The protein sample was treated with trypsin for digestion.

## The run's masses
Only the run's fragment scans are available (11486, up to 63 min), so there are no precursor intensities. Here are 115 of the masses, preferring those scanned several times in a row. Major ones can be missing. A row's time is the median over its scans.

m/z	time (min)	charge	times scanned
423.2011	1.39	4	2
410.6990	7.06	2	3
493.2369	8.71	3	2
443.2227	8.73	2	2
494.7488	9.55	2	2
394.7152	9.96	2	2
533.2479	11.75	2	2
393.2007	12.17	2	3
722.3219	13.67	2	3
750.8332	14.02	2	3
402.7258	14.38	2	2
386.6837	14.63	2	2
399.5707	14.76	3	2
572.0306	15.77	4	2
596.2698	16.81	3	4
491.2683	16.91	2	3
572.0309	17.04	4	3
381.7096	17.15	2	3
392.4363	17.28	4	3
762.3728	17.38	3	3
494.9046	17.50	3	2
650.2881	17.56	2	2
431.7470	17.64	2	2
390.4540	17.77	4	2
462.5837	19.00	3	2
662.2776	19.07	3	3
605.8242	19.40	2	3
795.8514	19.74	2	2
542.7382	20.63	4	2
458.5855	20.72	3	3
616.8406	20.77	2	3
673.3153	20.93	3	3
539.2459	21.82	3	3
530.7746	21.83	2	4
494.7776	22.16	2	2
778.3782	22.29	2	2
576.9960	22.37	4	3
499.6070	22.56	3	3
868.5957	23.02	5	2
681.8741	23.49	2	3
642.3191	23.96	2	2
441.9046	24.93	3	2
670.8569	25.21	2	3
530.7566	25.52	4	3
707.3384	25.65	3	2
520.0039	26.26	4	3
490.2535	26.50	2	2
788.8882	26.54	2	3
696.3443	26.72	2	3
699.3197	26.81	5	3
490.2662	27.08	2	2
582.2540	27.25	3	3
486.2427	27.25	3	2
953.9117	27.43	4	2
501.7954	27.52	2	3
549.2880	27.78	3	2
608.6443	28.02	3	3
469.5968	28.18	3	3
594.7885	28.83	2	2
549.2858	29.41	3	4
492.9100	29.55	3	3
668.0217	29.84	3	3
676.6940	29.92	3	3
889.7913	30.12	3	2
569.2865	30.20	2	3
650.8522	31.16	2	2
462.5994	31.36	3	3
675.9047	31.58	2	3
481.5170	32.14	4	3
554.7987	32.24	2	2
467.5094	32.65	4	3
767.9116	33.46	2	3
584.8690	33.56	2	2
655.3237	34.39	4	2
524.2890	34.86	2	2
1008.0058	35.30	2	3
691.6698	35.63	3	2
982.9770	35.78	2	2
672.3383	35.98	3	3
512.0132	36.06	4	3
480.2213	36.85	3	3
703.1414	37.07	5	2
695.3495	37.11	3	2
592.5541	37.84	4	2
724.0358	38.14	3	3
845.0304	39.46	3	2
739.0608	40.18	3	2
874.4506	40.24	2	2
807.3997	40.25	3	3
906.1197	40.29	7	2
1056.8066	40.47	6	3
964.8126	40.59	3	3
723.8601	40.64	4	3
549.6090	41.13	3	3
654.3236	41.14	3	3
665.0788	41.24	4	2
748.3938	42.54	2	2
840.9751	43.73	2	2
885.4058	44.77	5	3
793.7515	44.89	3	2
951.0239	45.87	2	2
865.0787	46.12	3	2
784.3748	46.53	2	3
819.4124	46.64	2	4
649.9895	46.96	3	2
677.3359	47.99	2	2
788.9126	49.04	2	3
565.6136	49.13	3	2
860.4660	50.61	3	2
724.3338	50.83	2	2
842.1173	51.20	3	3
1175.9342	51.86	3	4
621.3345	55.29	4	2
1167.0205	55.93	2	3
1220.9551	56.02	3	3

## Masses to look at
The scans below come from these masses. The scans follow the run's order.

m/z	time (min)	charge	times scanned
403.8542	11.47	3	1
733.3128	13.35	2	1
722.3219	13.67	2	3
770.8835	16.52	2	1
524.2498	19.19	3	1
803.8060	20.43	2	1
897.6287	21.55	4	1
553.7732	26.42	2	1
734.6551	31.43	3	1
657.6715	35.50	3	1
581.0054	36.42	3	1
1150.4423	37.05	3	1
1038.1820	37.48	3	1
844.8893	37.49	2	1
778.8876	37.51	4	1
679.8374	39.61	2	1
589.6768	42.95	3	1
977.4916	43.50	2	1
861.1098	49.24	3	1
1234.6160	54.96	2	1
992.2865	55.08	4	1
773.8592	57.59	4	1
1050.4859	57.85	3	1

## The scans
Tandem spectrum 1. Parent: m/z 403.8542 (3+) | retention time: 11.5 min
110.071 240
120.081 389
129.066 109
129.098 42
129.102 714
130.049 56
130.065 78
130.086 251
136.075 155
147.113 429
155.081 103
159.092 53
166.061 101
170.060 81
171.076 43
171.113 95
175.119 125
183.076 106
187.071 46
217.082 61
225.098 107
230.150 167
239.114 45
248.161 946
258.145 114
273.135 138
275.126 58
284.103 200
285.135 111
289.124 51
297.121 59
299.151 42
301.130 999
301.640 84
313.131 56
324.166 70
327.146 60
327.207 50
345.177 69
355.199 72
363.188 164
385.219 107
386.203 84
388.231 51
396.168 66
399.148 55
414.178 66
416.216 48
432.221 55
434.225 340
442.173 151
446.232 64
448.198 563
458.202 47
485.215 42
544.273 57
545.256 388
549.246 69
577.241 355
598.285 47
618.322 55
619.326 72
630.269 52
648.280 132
Assignment: YHFEAQADTK
Reliability: very strong
Could also be: none close
Fragment ions: imm H (110.07), imm F (120.08), y1-H2O (129.10), y1-NH3 (130.09), imm Y (136.08), y1 (147.11), internal AD (187.07), internal DT (217.08), y2-H2O (230.15), y2 (248.16), a2 (273.14), internal HF (285.14), b4 2+ (289.12), b2 (301.13), y3-H2O (345.18), y3 (363.19), internal HFE-H2O (396.17), internal HFE (414.18), y4-H2O (416.22), y4 (434.23), b3 (448.20), internal HFEA (485.22), y5-H2O (544.27), y5-NH3 (545.26), a4 (549.25), b4 (577.24), b5-H2O (630.27), b5 (648.28)

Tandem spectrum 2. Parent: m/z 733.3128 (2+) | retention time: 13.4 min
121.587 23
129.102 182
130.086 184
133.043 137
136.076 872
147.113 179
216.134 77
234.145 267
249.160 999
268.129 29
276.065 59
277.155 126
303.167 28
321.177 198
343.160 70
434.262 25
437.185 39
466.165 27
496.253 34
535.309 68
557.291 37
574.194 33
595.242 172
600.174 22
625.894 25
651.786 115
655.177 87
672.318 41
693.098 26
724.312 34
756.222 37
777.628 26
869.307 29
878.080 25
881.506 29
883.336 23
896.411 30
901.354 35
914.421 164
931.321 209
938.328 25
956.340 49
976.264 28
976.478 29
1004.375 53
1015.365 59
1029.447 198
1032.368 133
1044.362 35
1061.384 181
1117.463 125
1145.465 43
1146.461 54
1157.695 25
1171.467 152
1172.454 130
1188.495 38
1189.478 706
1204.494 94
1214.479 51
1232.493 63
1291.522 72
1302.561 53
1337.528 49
Assignment: YIC(cam)DNQDTISSK + a sodium ion in place of a proton (+21.982 Da) (site open)
Reliability: strong
Could also be: none close
Fragment ions: y1-H2O (129.10), y1-NH3 (130.09), imm C(cam) (133.04), imm Y (136.08), y1 (147.11), y2-H2O (216.13), y2 (234.15), a2 (249.16), internal C(cam)D (276.07), b2 (277.16), y3-H2O (303.17), y3 (321.18), y4 (434.26), b3 (437.19), y5 (535.31), y10 2+ (595.24), y11 2+ (651.79), y6 (672.32), parent-H2O 2+ (724.31), y8-H2O (896.41), y8 (914.42), b7 (931.32), a8 (1004.38), y9 (1029.45), b8 (1032.37), a9 (1117.46), b9 (1145.47), b9 M+1 (1146.46), y10-H2O (1171.47), y10-NH3 (1172.45), y10 (1189.48), a10 (1204.49), b10-H2O (1214.48), b10 (1232.49), y11 (1302.56)

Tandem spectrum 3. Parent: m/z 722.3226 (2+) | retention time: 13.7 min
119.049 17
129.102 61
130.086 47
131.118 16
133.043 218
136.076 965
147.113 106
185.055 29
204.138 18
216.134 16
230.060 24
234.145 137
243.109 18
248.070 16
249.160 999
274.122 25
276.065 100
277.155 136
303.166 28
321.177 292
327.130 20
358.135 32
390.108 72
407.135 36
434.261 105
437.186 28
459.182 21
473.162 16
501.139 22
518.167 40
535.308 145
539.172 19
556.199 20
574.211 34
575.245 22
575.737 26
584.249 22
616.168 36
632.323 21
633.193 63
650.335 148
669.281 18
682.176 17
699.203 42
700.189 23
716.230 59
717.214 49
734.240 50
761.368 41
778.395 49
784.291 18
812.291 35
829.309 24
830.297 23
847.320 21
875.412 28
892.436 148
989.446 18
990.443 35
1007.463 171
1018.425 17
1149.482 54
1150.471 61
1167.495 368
Against scan 2, this peptide measures about 21.98 Da lighter. Recurring here: scan 2's b2, b3, y1, y2, y3, y4 and y5. Shifted by that mass, divided by the ion's charge: that scan's y6 to 650.34, y8 to 892.44, y9 to 1007.46, y10 to 1167.50, y10 2+ to 584.25.
Assignment: YIC(cam)DNQDTISSK
Reliability: very strong
Could also be: none close
Fragment ions: y1-H2O (129.10), y1-NH3 (130.09), imm C(cam) (133.04), imm Y (136.08), y1 (147.11), y2-H2O (216.13), y2 (234.15), internal NQ (243.11), internal C(cam)D-CO (248.07), a2 (249.16), internal IC(cam) (274.12), internal C(cam)D (276.07), b2 (277.16), y3-H2O (303.17), y3 (321.18), internal DNQ (358.14), internal C(cam)DN (390.11), y4 (434.26), b3 (437.19), internal NQDT (459.18), internal DNQD (473.16), internal C(cam)DNQ (518.17), y5 (535.31), y10-H2O 2+ (575.25), y10-NH3 2+ (575.74), y10 2+ (584.25), y6-H2O (632.32), y6 (650.34), y7-NH3 (761.37), y7 (778.40), y8-NH3 (875.41), y8 (892.44), y9-H2O (989.45), y9-NH3 (990.44), y9 (1007.46), y10-H2O (1149.48), y10-NH3 (1150.47), y10 (1167.50)

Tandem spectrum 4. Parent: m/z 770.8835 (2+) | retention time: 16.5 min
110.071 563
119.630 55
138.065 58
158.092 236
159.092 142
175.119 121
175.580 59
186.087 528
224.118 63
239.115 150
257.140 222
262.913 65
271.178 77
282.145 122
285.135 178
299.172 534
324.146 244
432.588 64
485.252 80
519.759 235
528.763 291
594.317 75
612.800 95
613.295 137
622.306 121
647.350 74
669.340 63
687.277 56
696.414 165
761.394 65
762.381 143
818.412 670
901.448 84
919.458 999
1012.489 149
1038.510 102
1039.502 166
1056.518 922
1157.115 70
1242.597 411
Assignment: NALWHTGNTSGQVR
Reliability: very strong
Could also be: none close
Fragment ions: imm H (110.07), a2 (158.09), imm W (159.09), y1 (175.12), b2 (186.09), internal HT (239.12), a3 (271.18), b3-NH3 (282.15), b3 (299.17), internal WH (324.15), b4 (485.25), y10-H2O 2+ (519.76), y10 2+ (528.76), a5 (594.32), y11-H2O 2+ (612.80), y11-NH3 2+ (613.30), b5 (622.31), y6 (647.35), y12-H2O 2+ (669.34), y7 (761.39), y8 (818.41), y9-H2O (901.45), y9 (919.46), y10-H2O (1038.51), y10 (1056.52), y11 (1242.60)

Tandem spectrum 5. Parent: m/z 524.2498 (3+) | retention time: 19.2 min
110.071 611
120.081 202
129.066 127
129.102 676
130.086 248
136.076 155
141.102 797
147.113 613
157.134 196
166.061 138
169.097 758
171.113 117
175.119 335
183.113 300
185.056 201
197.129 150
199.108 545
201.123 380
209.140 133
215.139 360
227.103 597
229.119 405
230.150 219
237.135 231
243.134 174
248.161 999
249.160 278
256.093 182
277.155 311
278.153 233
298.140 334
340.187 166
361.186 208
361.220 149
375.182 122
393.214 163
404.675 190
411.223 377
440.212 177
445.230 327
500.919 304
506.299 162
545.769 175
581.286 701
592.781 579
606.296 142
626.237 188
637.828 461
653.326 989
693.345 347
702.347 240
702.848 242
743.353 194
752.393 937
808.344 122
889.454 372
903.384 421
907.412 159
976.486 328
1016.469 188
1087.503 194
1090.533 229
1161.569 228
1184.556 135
Assignment: LDSAPAIC(cam)HDNVMK
Reliability: very strong
Could also be: none close
Fragment ions: imm H (110.07), y1-H2O (129.10), y1-NH3 (130.09), y1 (147.11), a2 (201.12), b2 (229.12), y2 (278.15), b3-H2O (298.14), y10 2+ (592.78), y5 (606.30), y6 (743.35), y7 (903.38), y8 (1016.47), y9 (1087.50), y10 (1184.56)
Probably co-isolated: APEIANSHVEYSVR/3 at m/z 524.60, with b2 (169.10), y1 (175.12), y3 (361.22), b4 (411.22), y5 (653.33), y6 (752.39), y7 (889.45), y8 (976.49), y9 (1090.53), y10 (1161.57)

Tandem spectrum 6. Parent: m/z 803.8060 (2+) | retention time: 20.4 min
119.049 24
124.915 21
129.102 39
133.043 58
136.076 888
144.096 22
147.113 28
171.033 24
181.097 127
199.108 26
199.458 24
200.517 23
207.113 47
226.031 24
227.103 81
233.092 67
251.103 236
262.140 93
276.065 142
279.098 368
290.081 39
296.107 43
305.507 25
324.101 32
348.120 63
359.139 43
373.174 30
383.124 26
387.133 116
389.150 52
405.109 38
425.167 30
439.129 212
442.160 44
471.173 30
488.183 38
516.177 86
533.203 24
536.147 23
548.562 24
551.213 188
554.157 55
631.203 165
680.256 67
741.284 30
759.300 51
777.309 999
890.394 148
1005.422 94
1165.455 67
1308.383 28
Assignment: YDYC(cam)DIPEC(cam)EDK
Reliability: very strong
Could also be: none close
Fragment ions: y1-H2O (129.10), imm C(cam) (133.04), imm Y (136.08), y1 (147.11), internal PE-CO (199.11), internal PE (227.10), a2 (251.10), y2 (262.14), internal C(cam)D (276.07), b2 (279.10), internal EC(cam) (290.08), internal YC(cam)-CO (296.11), internal YC(cam) (324.10), y3-H2O (373.17), internal PEC(cam) (387.13), internal C(cam)DI (389.15), internal C(cam)ED (405.11), internal DYC(cam) (439.13), b3 (442.16), internal PEC(cam)E (516.18), y4-H2O (533.20), y4 (551.21), internal DYC(cam)D (554.16), internal PEC(cam)ED (631.20), y5 (680.26), y6-H2O (759.30), y6 (777.31), y7 (890.39), y8 (1005.42), y9 (1165.46)

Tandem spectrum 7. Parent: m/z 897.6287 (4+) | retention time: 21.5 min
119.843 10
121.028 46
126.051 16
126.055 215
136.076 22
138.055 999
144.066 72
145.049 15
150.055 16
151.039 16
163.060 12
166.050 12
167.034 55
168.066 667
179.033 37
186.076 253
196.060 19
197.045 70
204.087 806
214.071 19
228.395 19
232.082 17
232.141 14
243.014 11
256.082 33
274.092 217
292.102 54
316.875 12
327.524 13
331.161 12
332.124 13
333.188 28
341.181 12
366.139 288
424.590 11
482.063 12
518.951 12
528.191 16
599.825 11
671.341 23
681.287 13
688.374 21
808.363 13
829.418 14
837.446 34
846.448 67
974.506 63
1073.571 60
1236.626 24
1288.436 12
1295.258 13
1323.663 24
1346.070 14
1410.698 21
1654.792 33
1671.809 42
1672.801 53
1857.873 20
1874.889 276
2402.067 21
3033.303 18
Assignment: FN(HexNAc4Hex5NeuAc1)SSYVQGTNQITGR as its M+2 isotope
Reliability: strong
Could also be: none close
Fragment ions: imm Y (136.08), HexNAc fragment oxonium (138.06), HexNAc fragment oxonium (144.07), HexNAc-2H2O oxonium (168.07), HexNAc-H2O oxonium (186.08), HexNAc oxonium (204.09), y2 (232.14), NeuAc-H2O oxonium (274.09), NeuAc oxonium (292.10), b3-NH3 (332.12), y3 (333.19), HexHexNAc oxonium (366.14), Hex2HexNAc oxonium (528.19), b6-NH3 (681.29), y6 (688.37), b7-H2O (808.36), y8-NH3 (829.42), y8 (846.45), y9 (974.51), y10 (1073.57), y11 (1236.63), y12 (1323.66), y13 (1410.70), Y0 (1671.81), Y0 M+1 (1672.80), Y1 (1874.89), Y4 (2402.07)

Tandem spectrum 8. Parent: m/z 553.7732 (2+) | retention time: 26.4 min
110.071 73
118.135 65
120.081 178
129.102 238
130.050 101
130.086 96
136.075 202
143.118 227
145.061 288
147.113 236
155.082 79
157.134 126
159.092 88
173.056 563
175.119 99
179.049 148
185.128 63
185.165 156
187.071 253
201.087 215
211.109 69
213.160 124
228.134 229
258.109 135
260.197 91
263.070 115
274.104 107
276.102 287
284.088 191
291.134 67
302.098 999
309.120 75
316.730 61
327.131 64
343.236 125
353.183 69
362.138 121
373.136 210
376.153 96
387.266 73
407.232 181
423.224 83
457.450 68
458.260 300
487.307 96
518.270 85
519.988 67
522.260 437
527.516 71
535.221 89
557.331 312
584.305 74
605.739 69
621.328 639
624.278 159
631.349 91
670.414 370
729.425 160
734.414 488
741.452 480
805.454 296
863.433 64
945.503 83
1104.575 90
Assignment: DGEALVDM(ox)LK
Reliability: very strong
Could also be: none close
Fragment ions: y1-H2O (129.10), y1-NH3 (130.09), a2 (145.06), y1 (147.11), internal AL-CO (157.13), b2 (173.06), internal AL (185.13), internal LV-CO (185.17), internal GE (187.07), internal EA (201.09), internal LV (213.16), internal GEA (258.11), y2 (260.20), internal DM(ox) (263.07), a3 (274.10), b3-H2O (284.09), b3 (302.10), y3-CH4SO (343.24), internal VDM(ox) (362.14), b4 (373.14), internal DM(ox)L (376.15), y3 (407.23), y4-CH4SO (458.26), y4 (522.26), y5-CH4SO (557.33), y5 (621.33), y6-CH4SO (670.41), y6 (734.41), y7-CH4SO (741.45), y7 (805.45)

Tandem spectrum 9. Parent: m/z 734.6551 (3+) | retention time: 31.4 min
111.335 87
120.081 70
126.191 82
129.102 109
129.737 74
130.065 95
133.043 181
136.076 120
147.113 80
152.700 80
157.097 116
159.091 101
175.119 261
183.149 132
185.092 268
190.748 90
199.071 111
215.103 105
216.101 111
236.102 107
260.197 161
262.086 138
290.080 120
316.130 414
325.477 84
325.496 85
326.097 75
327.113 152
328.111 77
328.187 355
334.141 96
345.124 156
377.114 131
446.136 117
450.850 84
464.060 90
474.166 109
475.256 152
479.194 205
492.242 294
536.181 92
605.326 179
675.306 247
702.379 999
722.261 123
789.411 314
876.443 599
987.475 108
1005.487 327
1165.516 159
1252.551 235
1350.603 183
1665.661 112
Assignment: WEYC(cam)TIPSC(cam)ESSPLSTER
Reliability: very strong
Could also be: none close
Fragment ions: imm C(cam) (133.04), imm Y (136.08), internal PS-CO (157.10), imm W (159.09), y1 (175.12), internal PS (185.09), internal C(cam)T (262.09), internal C(cam)E (290.08), b2 (316.13), internal PSC(cam)-H2O (327.11), internal PSC(cam) (345.12), internal SC(cam)E (377.11), internal PSC(cam)E (474.17), b3 (479.19), y4 (492.24), y5 (605.33), y12 2+ (675.31), y6 (702.38), b5-H2O (722.26), y7 (789.41), y8 (876.44), y9-H2O (987.48), y9 (1005.49), y10 (1165.52), y11 (1252.55)

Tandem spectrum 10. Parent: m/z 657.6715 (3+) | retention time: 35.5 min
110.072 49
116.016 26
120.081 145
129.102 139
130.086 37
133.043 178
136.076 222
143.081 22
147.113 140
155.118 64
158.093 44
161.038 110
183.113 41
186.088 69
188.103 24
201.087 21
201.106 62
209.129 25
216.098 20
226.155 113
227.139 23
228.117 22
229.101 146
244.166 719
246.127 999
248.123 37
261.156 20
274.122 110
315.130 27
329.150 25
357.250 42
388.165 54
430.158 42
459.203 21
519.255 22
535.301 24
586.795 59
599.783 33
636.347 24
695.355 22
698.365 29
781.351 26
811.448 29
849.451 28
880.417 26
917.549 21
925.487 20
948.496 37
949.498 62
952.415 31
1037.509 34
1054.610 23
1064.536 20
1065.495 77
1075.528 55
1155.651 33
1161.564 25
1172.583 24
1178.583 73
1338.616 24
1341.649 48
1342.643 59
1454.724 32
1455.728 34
Assignment: C(cam)INAEDITHNGIIYIPK
Reliability: very strong
Could also be: none close
Fragment ions: imm H (110.07), y1-H2O (129.10), y1-NH3 (130.09), a1 (133.04), imm Y (136.08), y1 (147.11), internal NA-CO (158.09), internal NA (186.09), internal AE (201.09), y2-H2O (226.16), y2-NH3 (227.14), y2 (244.17), a2 (246.13), b2 (274.12), internal NAE (315.13), y3 (357.25), b3 (388.17), internal NAED (430.16), b4 (459.20), y15 2+ (849.45), y8 (917.55), y9 (1054.61), y10 (1155.65), b12 (1338.62)

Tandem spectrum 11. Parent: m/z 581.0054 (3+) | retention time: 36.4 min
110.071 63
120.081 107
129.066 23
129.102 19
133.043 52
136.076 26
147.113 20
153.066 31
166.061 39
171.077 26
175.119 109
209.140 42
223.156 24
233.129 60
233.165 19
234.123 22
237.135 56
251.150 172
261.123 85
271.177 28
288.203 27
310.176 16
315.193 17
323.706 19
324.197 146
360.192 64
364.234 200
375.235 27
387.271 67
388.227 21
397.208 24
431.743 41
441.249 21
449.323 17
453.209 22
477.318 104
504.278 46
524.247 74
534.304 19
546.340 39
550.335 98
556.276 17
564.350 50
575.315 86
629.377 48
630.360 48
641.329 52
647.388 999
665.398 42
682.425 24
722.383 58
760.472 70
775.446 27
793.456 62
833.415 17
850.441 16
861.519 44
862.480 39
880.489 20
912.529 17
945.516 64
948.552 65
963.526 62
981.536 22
Assignment: IHLISTQSTIPYVLR
Reliability: very strong
Could also be: none close
Fragment ions: imm H (110.07), imm Y (136.08), y1 (175.12), a2 (223.16), internal PY-CO (233.13), b2 (251.15), internal PY (261.12), y2-NH3 (271.18), y2 (288.20), y5 2+ (324.20), internal PYV (360.19), b3 (364.23), y3 (387.27), b7-H2O 2+ (388.23), b8-H2O 2+ (431.74), a4 (449.32), b4 (477.32), b5-H2O (546.34), y4 (550.34), b5 (564.35), y5-NH3 (630.36), y5 (647.39), b6 (665.40), y6 (760.47), b7-H2O (775.45), b7 (793.46), y7 (861.52), b8-H2O (862.48), b8 (880.49), y8 (948.55), b9-H2O (963.53), b9 (981.54)
Probably co-isolated: HVSEAIC(cam)NEQHLFLPFSYK/4 at m/z 580.54, with y1 (147.11), b2 (237.14), y2 (310.18), y3 (397.21), b4 (453.21), b5 (524.25), y5 (641.33)

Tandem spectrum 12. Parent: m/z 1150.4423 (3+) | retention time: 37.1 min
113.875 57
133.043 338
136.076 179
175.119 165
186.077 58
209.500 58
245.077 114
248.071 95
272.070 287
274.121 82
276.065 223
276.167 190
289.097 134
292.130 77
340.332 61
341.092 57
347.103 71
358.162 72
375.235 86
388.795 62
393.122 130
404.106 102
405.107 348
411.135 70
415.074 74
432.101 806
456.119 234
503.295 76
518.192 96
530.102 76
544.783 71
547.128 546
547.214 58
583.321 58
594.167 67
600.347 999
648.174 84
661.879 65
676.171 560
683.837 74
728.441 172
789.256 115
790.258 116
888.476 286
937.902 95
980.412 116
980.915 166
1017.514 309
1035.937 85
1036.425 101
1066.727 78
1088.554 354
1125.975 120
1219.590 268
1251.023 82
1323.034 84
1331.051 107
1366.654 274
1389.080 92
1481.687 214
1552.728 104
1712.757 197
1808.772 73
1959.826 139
Assignment: C(cam)Q(-nh3)C(cam)DELC(cam)SYYQSC(cam)C(cam)ADFMAEC(cam)KPQVTR
Reliability: moderate
Could also be: none close
Fragment ions: a1 (133.04), imm Y (136.08), y1 (175.12), internal DE (245.08), internal C(cam)S (248.07), b2 (272.07), internal LC(cam) (274.12), internal C(cam)D (276.07), y2 (276.17), internal YQ (292.13), internal C(cam)AD (347.10), internal DEL (358.16), y3 (375.24), internal C(cam)SY-H2O (393.12), a3 (404.11), internal C(cam)DE (405.11), internal C(cam)SY (411.14), b3-NH3 (415.07), b3 (432.10), y4 (503.30), internal C(cam)DEL (518.19), b4-NH3 (530.10), y9 2+ (544.78), b4 (547.13), y5-NH3 (583.32), y5 (600.35), a5 (648.17), b5 (676.17), y11 2+ (683.84), y6 (728.44), b6 (789.26), b6 M+1 (790.26), y7 (888.48), y16 2+ (980.41), y16 2+ M+1 (980.92), y8 (1017.51), y17-NH3 2+ (1035.94), y9 (1088.55), y18 2+ (1125.98), y10 (1219.59), y20 2+ (1251.02), y11 (1366.65), y12 (1481.69), y13 (1552.73), y14 (1712.76), y16 (1959.83)

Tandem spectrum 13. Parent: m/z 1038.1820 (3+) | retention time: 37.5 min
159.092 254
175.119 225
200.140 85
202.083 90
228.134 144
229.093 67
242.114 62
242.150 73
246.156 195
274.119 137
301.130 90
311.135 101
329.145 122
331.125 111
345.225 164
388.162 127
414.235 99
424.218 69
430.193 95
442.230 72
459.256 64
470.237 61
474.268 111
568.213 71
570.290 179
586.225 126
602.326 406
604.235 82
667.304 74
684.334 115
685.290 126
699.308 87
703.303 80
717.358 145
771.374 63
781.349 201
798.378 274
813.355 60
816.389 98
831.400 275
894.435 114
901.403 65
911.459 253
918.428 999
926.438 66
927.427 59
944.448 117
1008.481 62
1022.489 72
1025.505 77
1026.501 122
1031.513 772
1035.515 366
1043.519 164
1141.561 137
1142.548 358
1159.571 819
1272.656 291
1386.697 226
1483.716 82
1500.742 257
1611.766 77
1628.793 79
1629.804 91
Assignment: ISWNSEVQVPSGSLQNNIQLSNDQEVAR
Reliability: very strong
Could also be: none close
Fragment ions: imm W (159.09), y1 (175.12), internal VQ-CO (200.14), internal NS (202.08), internal VQ (228.13), internal NN (229.09), internal PSG (242.11), internal LQ (242.15), y2 (246.16), internal SW (274.12), internal WN (301.13), internal PSGS (329.15), internal NSE (331.13), y3 (345.23), internal SWN (388.16), internal NSEV (430.19), internal PSGSL (442.23), internal LQNN (470.24), y4 (474.27), internal PSGSLQ (570.29), y5 (602.33), b6-H2O (699.31), y6 (717.36), b7-H2O (798.38), b7 (816.39), y7 (831.40), y8-NH3 (901.40), y8 (918.43), b8-H2O (926.44), b8-NH3 (927.43), b8 (944.45), b9-H2O (1025.51), y9 (1031.51), y19 2+ (1035.52), b9 (1043.52), y10-H2O (1141.56), y10-NH3 (1142.55), y10 (1159.57), y11 (1272.66), y12 (1386.70), y13-NH3 (1483.72), y13 (1500.74), y14-NH3 (1611.77), y14 (1628.79), y14 M+1 (1629.80)

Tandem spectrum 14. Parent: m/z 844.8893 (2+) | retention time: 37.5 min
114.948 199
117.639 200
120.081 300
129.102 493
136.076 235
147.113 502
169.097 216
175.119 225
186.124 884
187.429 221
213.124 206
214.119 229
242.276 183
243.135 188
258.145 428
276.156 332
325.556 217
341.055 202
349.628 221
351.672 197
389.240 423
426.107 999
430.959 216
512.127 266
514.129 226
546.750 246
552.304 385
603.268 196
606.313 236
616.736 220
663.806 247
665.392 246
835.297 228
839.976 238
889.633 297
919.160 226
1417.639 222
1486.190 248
Assignment: no peptide assigned

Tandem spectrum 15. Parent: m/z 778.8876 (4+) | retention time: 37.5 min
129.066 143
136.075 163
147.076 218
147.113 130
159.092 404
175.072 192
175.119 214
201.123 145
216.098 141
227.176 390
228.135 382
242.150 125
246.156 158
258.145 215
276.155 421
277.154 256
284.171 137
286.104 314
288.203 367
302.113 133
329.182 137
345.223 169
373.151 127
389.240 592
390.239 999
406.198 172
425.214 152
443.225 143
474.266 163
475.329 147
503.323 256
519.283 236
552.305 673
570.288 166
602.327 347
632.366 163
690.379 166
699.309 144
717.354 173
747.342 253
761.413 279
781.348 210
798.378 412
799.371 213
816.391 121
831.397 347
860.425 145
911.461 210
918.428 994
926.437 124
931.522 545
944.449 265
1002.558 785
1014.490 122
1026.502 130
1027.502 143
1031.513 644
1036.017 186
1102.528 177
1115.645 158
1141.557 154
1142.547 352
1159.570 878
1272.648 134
Same neutral mass as scan 13, at another charge and at about the same time. The peaks in common include scan 13's y4, y5, y6, y7, y8, y9, y10 and y11.
Assignment: ISWNSEVQVPSGSLQNNIQLSNDQEVAR
Reliability: very strong
Could also be: none close
Fragment ions: imm W (159.09), y1 (175.12), b2 (201.12), y2 (246.16), internal GSL (258.15), internal SLQ (329.18), y3 (345.22), internal SLQN (443.23), y4 (474.27), internal PSGSLQ (570.29), y5 (602.33), b6-H2O (699.31), y6 (717.35), b7-H2O (798.38), b7-NH3 (799.37), b7 (816.39), y7 (831.40), y8 (918.43), b8-H2O (926.44), b8 (944.45), y9-NH3 (1014.49), y9 (1031.51), y10-H2O (1141.56), y10-NH3 (1142.55), y10 (1159.57), y11 (1272.65)

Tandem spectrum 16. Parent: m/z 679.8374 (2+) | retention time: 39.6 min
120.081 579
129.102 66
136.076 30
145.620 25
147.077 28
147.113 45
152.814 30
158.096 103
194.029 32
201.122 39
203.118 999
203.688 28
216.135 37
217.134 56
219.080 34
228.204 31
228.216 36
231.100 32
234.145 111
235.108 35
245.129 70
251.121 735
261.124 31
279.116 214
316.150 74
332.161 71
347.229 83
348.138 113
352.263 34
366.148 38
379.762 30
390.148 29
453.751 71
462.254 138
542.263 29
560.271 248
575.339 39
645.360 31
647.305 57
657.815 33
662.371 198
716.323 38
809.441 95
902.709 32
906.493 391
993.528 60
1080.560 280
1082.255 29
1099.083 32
Assignment: FMSSPFSLDLSK
Reliability: very strong
Could also be: none close
Fragment ions: imm F (120.08), y1-H2O (129.10), y1 (147.11), internal SL (201.12), y2-H2O (216.14), internal PF-CO (217.13), internal MS (219.08), y2 (234.15), internal FS (235.11), internal PF (245.13), a2 (251.12), b2 (279.12), internal SLD (316.15), internal SPF (332.16), y3 (347.23), b3-H2O (348.14), b3 (366.15), y8 2+ (453.75), y4 (462.25), internal PFSLD (560.27), y5 (575.34), y6 (662.37), y7 (809.44), y8 (906.49), y9 (993.53), y10 (1080.56)

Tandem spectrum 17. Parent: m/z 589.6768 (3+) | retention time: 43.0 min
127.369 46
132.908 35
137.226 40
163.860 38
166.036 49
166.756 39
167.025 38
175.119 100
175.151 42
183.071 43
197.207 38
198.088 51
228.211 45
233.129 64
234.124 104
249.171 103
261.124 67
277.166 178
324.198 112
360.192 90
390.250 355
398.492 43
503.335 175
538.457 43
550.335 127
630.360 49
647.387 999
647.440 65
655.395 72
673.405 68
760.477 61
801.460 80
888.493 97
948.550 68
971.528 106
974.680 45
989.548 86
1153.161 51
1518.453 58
Against scan 11, this peptide measures about 26.01 Da heavier. Recurring here: scan 11's y1, y4, y5, y5 2+, y6 and y8. Moved by the same mass: that scan's b2 to 277.17, b3 to 390.25, b4 to 503.34.
Assignment: (+26)-IHLISTQSTIPYVLR
Reliability: strong
Could also be: none close
Fragment ions: y1 (175.12), internal PY-CO (233.13), a2 (249.17), internal PY (261.12), b2 (277.17), y5 2+ (324.20), internal PYV (360.19), b3 (390.25), b4 (503.34), y4 (550.34), y5-NH3 (630.36), y5 (647.39), b6-H2O (673.41), y6 (760.48), b7-H2O (801.46), b8-H2O (888.49), y8 (948.55), b9-H2O (989.55)

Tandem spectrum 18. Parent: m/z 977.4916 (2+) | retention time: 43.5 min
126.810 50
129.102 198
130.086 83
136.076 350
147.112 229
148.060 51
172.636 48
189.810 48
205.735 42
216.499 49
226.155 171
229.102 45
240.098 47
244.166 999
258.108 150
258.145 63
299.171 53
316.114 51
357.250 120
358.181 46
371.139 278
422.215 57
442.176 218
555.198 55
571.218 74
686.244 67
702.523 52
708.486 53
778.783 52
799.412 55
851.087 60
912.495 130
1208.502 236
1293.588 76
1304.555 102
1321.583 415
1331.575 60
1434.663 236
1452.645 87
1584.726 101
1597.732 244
Compared with scan 10, the neutral mass is about 17.02 Da lighter. Shared peaks include scan 10's y1, y2 and y3. Moved by the same mass: that scan's b3 to 371.14, b4 to 442.18, b12 to 1321.58.
Assignment: C(cam)IN(-nh3)AEDITHNGIIYIPK
Reliability: moderate
Could also be: none close
Fragment ions: y1-H2O (129.10), y1-NH3 (130.09), imm Y (136.08), y1 (147.11), y2-H2O (226.16), y2 (244.17), internal AED (316.11), y3 (357.25), b3 (371.14), internal HNGI (422.22), b4 (442.18), b5 (571.22), b6 (686.24), b11 (1208.50), a12 (1293.59), b12-NH3 (1304.56), b12 (1321.58), b13 (1434.66), b14 (1597.73)

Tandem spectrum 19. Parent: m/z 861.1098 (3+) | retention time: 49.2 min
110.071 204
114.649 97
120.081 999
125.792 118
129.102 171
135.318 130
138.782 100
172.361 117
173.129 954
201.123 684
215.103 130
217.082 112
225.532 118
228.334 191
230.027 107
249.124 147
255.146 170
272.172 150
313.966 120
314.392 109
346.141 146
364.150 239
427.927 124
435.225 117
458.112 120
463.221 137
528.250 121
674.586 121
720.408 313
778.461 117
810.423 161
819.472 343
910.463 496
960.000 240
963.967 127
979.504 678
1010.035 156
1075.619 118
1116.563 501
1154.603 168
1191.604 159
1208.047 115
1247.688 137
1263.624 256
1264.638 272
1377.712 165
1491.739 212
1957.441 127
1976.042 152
Assignment: SLFTDVVAEKDLFHC(cam)VSFTLPR
Reliability: very strong
Could also be: none close
Fragment ions: imm H (110.07), imm F (120.08), a2 (173.13), b2 (201.12), internal DV (215.10), internal TD (217.08), internal FT (249.12), y2-NH3 (255.15), y2 (272.17), internal FTD-H2O (346.14), internal FTD (364.15), internal VSFT (435.23), internal FTDV (463.22), y6 (720.41), y13 2+ (810.42), y7 (819.47), y15 2+ (910.46), y16 2+ (960.00), y8 (979.50), y9 (1116.56), y10 (1263.62), y10 M+1 (1264.64), y12 (1491.74)

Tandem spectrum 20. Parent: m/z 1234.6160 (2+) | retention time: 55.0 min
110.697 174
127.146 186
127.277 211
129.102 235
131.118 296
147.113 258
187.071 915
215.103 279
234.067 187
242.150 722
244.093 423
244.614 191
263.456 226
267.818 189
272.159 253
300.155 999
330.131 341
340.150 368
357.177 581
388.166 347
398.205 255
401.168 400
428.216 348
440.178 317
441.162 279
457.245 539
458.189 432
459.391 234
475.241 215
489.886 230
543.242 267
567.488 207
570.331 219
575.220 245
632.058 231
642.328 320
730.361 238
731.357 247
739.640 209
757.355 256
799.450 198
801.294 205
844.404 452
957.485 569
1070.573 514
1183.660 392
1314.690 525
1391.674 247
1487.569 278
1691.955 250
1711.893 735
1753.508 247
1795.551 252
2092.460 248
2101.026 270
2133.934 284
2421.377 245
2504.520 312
Assignment: DALQDVDPATQMLLLNC(cam)LYFK
Reliability: very strong
Could also be: none close
Fragment ions: y1-H2O (129.10), y1 (147.11), b2 (187.07), a3 (272.16), b3 (300.16), internal DVD (330.13), internal LQD (357.18), internal LNC(cam) (388.17), internal PATQ (398.21), b4 (428.22), y3 (457.25), internal QDVD (458.19), b5 (543.24), y4 (570.33), internal PATQML (642.33), y5 (730.36), y6 (844.40), y7 (957.49), y8 (1070.57), y9 (1183.66), y10 (1314.69), y14 (1711.89)

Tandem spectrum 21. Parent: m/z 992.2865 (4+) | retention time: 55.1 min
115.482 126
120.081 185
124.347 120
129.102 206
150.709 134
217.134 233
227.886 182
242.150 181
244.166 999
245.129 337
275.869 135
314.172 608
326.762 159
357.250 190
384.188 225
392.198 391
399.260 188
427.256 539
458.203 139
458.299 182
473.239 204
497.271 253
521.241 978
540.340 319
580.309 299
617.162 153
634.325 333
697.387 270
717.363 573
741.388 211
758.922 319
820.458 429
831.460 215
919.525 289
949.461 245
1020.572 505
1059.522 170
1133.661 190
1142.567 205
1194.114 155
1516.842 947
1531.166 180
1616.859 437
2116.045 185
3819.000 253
Assignment: VDVLIQYSKPEASSVPFFEITVPASQLTVSQFTLPK
Reliability: strong
Could also be: none close
Fragment ions: imm F (120.08), y1-H2O (129.10), internal PF-CO (217.13), internal IQ (242.15), y2 (244.17), internal PF (245.13), b3 (314.17), y3 (357.25), internal PASQ (384.19), internal PFF (392.20), a4 (399.26), b4 (427.26), y4 (458.30), internal PASQL (497.27), internal PFFE (521.24), b5 (540.34), internal PFFEI (634.33), y14 2+ (758.92), y7 (820.46), b7 (831.46), y8 (919.53), y9 (1020.57), y10 (1133.66), y14 (1516.84), b15 (1616.86)

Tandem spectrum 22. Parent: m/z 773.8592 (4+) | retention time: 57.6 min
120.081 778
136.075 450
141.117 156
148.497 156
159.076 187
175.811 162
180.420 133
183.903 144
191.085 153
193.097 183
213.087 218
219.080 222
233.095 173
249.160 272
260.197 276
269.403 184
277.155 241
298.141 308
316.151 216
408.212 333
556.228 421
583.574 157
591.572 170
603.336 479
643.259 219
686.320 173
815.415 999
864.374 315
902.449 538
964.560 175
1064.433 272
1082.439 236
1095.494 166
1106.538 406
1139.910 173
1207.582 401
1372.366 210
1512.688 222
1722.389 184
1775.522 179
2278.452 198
Assignment: YLGDQDATMSILDISMMTGFSPDVEDLK
Reliability: strong
Could also be: none close
Fragment ions: imm F (120.08), imm Y (136.08), internal TG (159.08), internal MS-CO (191.09), internal PD (213.09), internal MS (219.08), internal TM (233.10), a2 (249.16), y2 (260.20), b2 (277.16), internal DIS-H2O (298.14), internal DIS (316.15), y7 2+ (408.21), internal PDVED (556.23), y5 (603.34), y7 (815.42), b8 (864.37), y8 (902.45), b10-H2O (1064.43), b10 (1082.44), y10 (1106.54), y11 (1207.58)

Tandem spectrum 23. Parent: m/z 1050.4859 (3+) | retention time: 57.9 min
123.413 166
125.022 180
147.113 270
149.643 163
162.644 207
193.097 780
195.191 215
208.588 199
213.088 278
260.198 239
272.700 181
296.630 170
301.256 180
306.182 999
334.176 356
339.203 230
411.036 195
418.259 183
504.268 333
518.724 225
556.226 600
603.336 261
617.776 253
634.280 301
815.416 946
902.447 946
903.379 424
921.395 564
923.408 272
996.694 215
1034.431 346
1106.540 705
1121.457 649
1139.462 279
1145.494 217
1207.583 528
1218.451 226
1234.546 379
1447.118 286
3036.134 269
Assignment: (cam)-YLGDQDATMSILDISMMTGFSPDVEDLK
Reliability: very weak
Could also be: none close
Fragment ions: y1 (147.11), a1 (193.10), internal PD (213.09), y2 (260.20), a2 (306.18), b2 (334.18), y4 (504.27), internal PDVED (556.23), y5 (603.34), b5 (634.28), y7 (815.42), y8 (902.45), b8-H2O (903.38), b8 (921.40), b9-H2O (1034.43), y10 (1106.54), b10-H2O (1121.46), b10 (1139.46), y11 (1207.58), b11-H2O (1234.55)

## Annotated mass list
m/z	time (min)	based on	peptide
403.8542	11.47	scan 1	YHFEAQADTK
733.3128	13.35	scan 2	YIC(cam)DNQDTISSK with a sodium ion in place of a proton (+21.982 Da); the site is not settled
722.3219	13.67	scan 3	YIC(cam)DNQDTISSK
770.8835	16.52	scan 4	NALWHTGNTSGQVR
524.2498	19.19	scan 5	LDSAPAIC(cam)HDNVMK
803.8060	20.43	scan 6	YDYC(cam)DIPEC(cam)EDK
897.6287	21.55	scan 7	FN(HexNAc4Hex5NeuAc1)SSYVQGTNQITGR as its M+2 isotope
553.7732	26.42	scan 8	DGEALVDM(ox)LK
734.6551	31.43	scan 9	WEYC(cam)TIPSC(cam)ESSPLSTER
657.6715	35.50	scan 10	C(cam)INAEDITHNGIIYIPK
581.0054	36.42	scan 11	IHLISTQSTIPYVLR
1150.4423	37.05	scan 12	C(cam)Q(-nh3)C(cam)DELC(cam)SYYQSC(cam)C(cam)ADFMAEC(cam)KPQVTR (uncertain)
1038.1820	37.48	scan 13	ISWNSEVQVPSGSLQNNIQLSNDQEVAR
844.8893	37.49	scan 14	no label
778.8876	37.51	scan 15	ISWNSEVQVPSGSLQNNIQLSNDQEVAR
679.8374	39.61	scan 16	FMSSPFSLDLSK
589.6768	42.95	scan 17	(+26)-IHLISTQSTIPYVLR
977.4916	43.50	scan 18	C(cam)IN(-nh3)AEDITHNGIIYIPK (uncertain)
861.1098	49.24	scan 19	SLFTDVVAEKDLFHC(cam)VSFTLPR
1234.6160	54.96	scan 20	DALQDVDPATQMLLLNC(cam)LYFK
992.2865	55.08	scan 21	VDVLIQYSKPEASSVPFFEITVPASQLTVSQFTLPK
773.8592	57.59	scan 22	YLGDQDATMSILDISMMTGFSPDVEDLK
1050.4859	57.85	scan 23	(cam)-YLGDQDATMSILDISMMTGFSPDVEDLK (only a guess)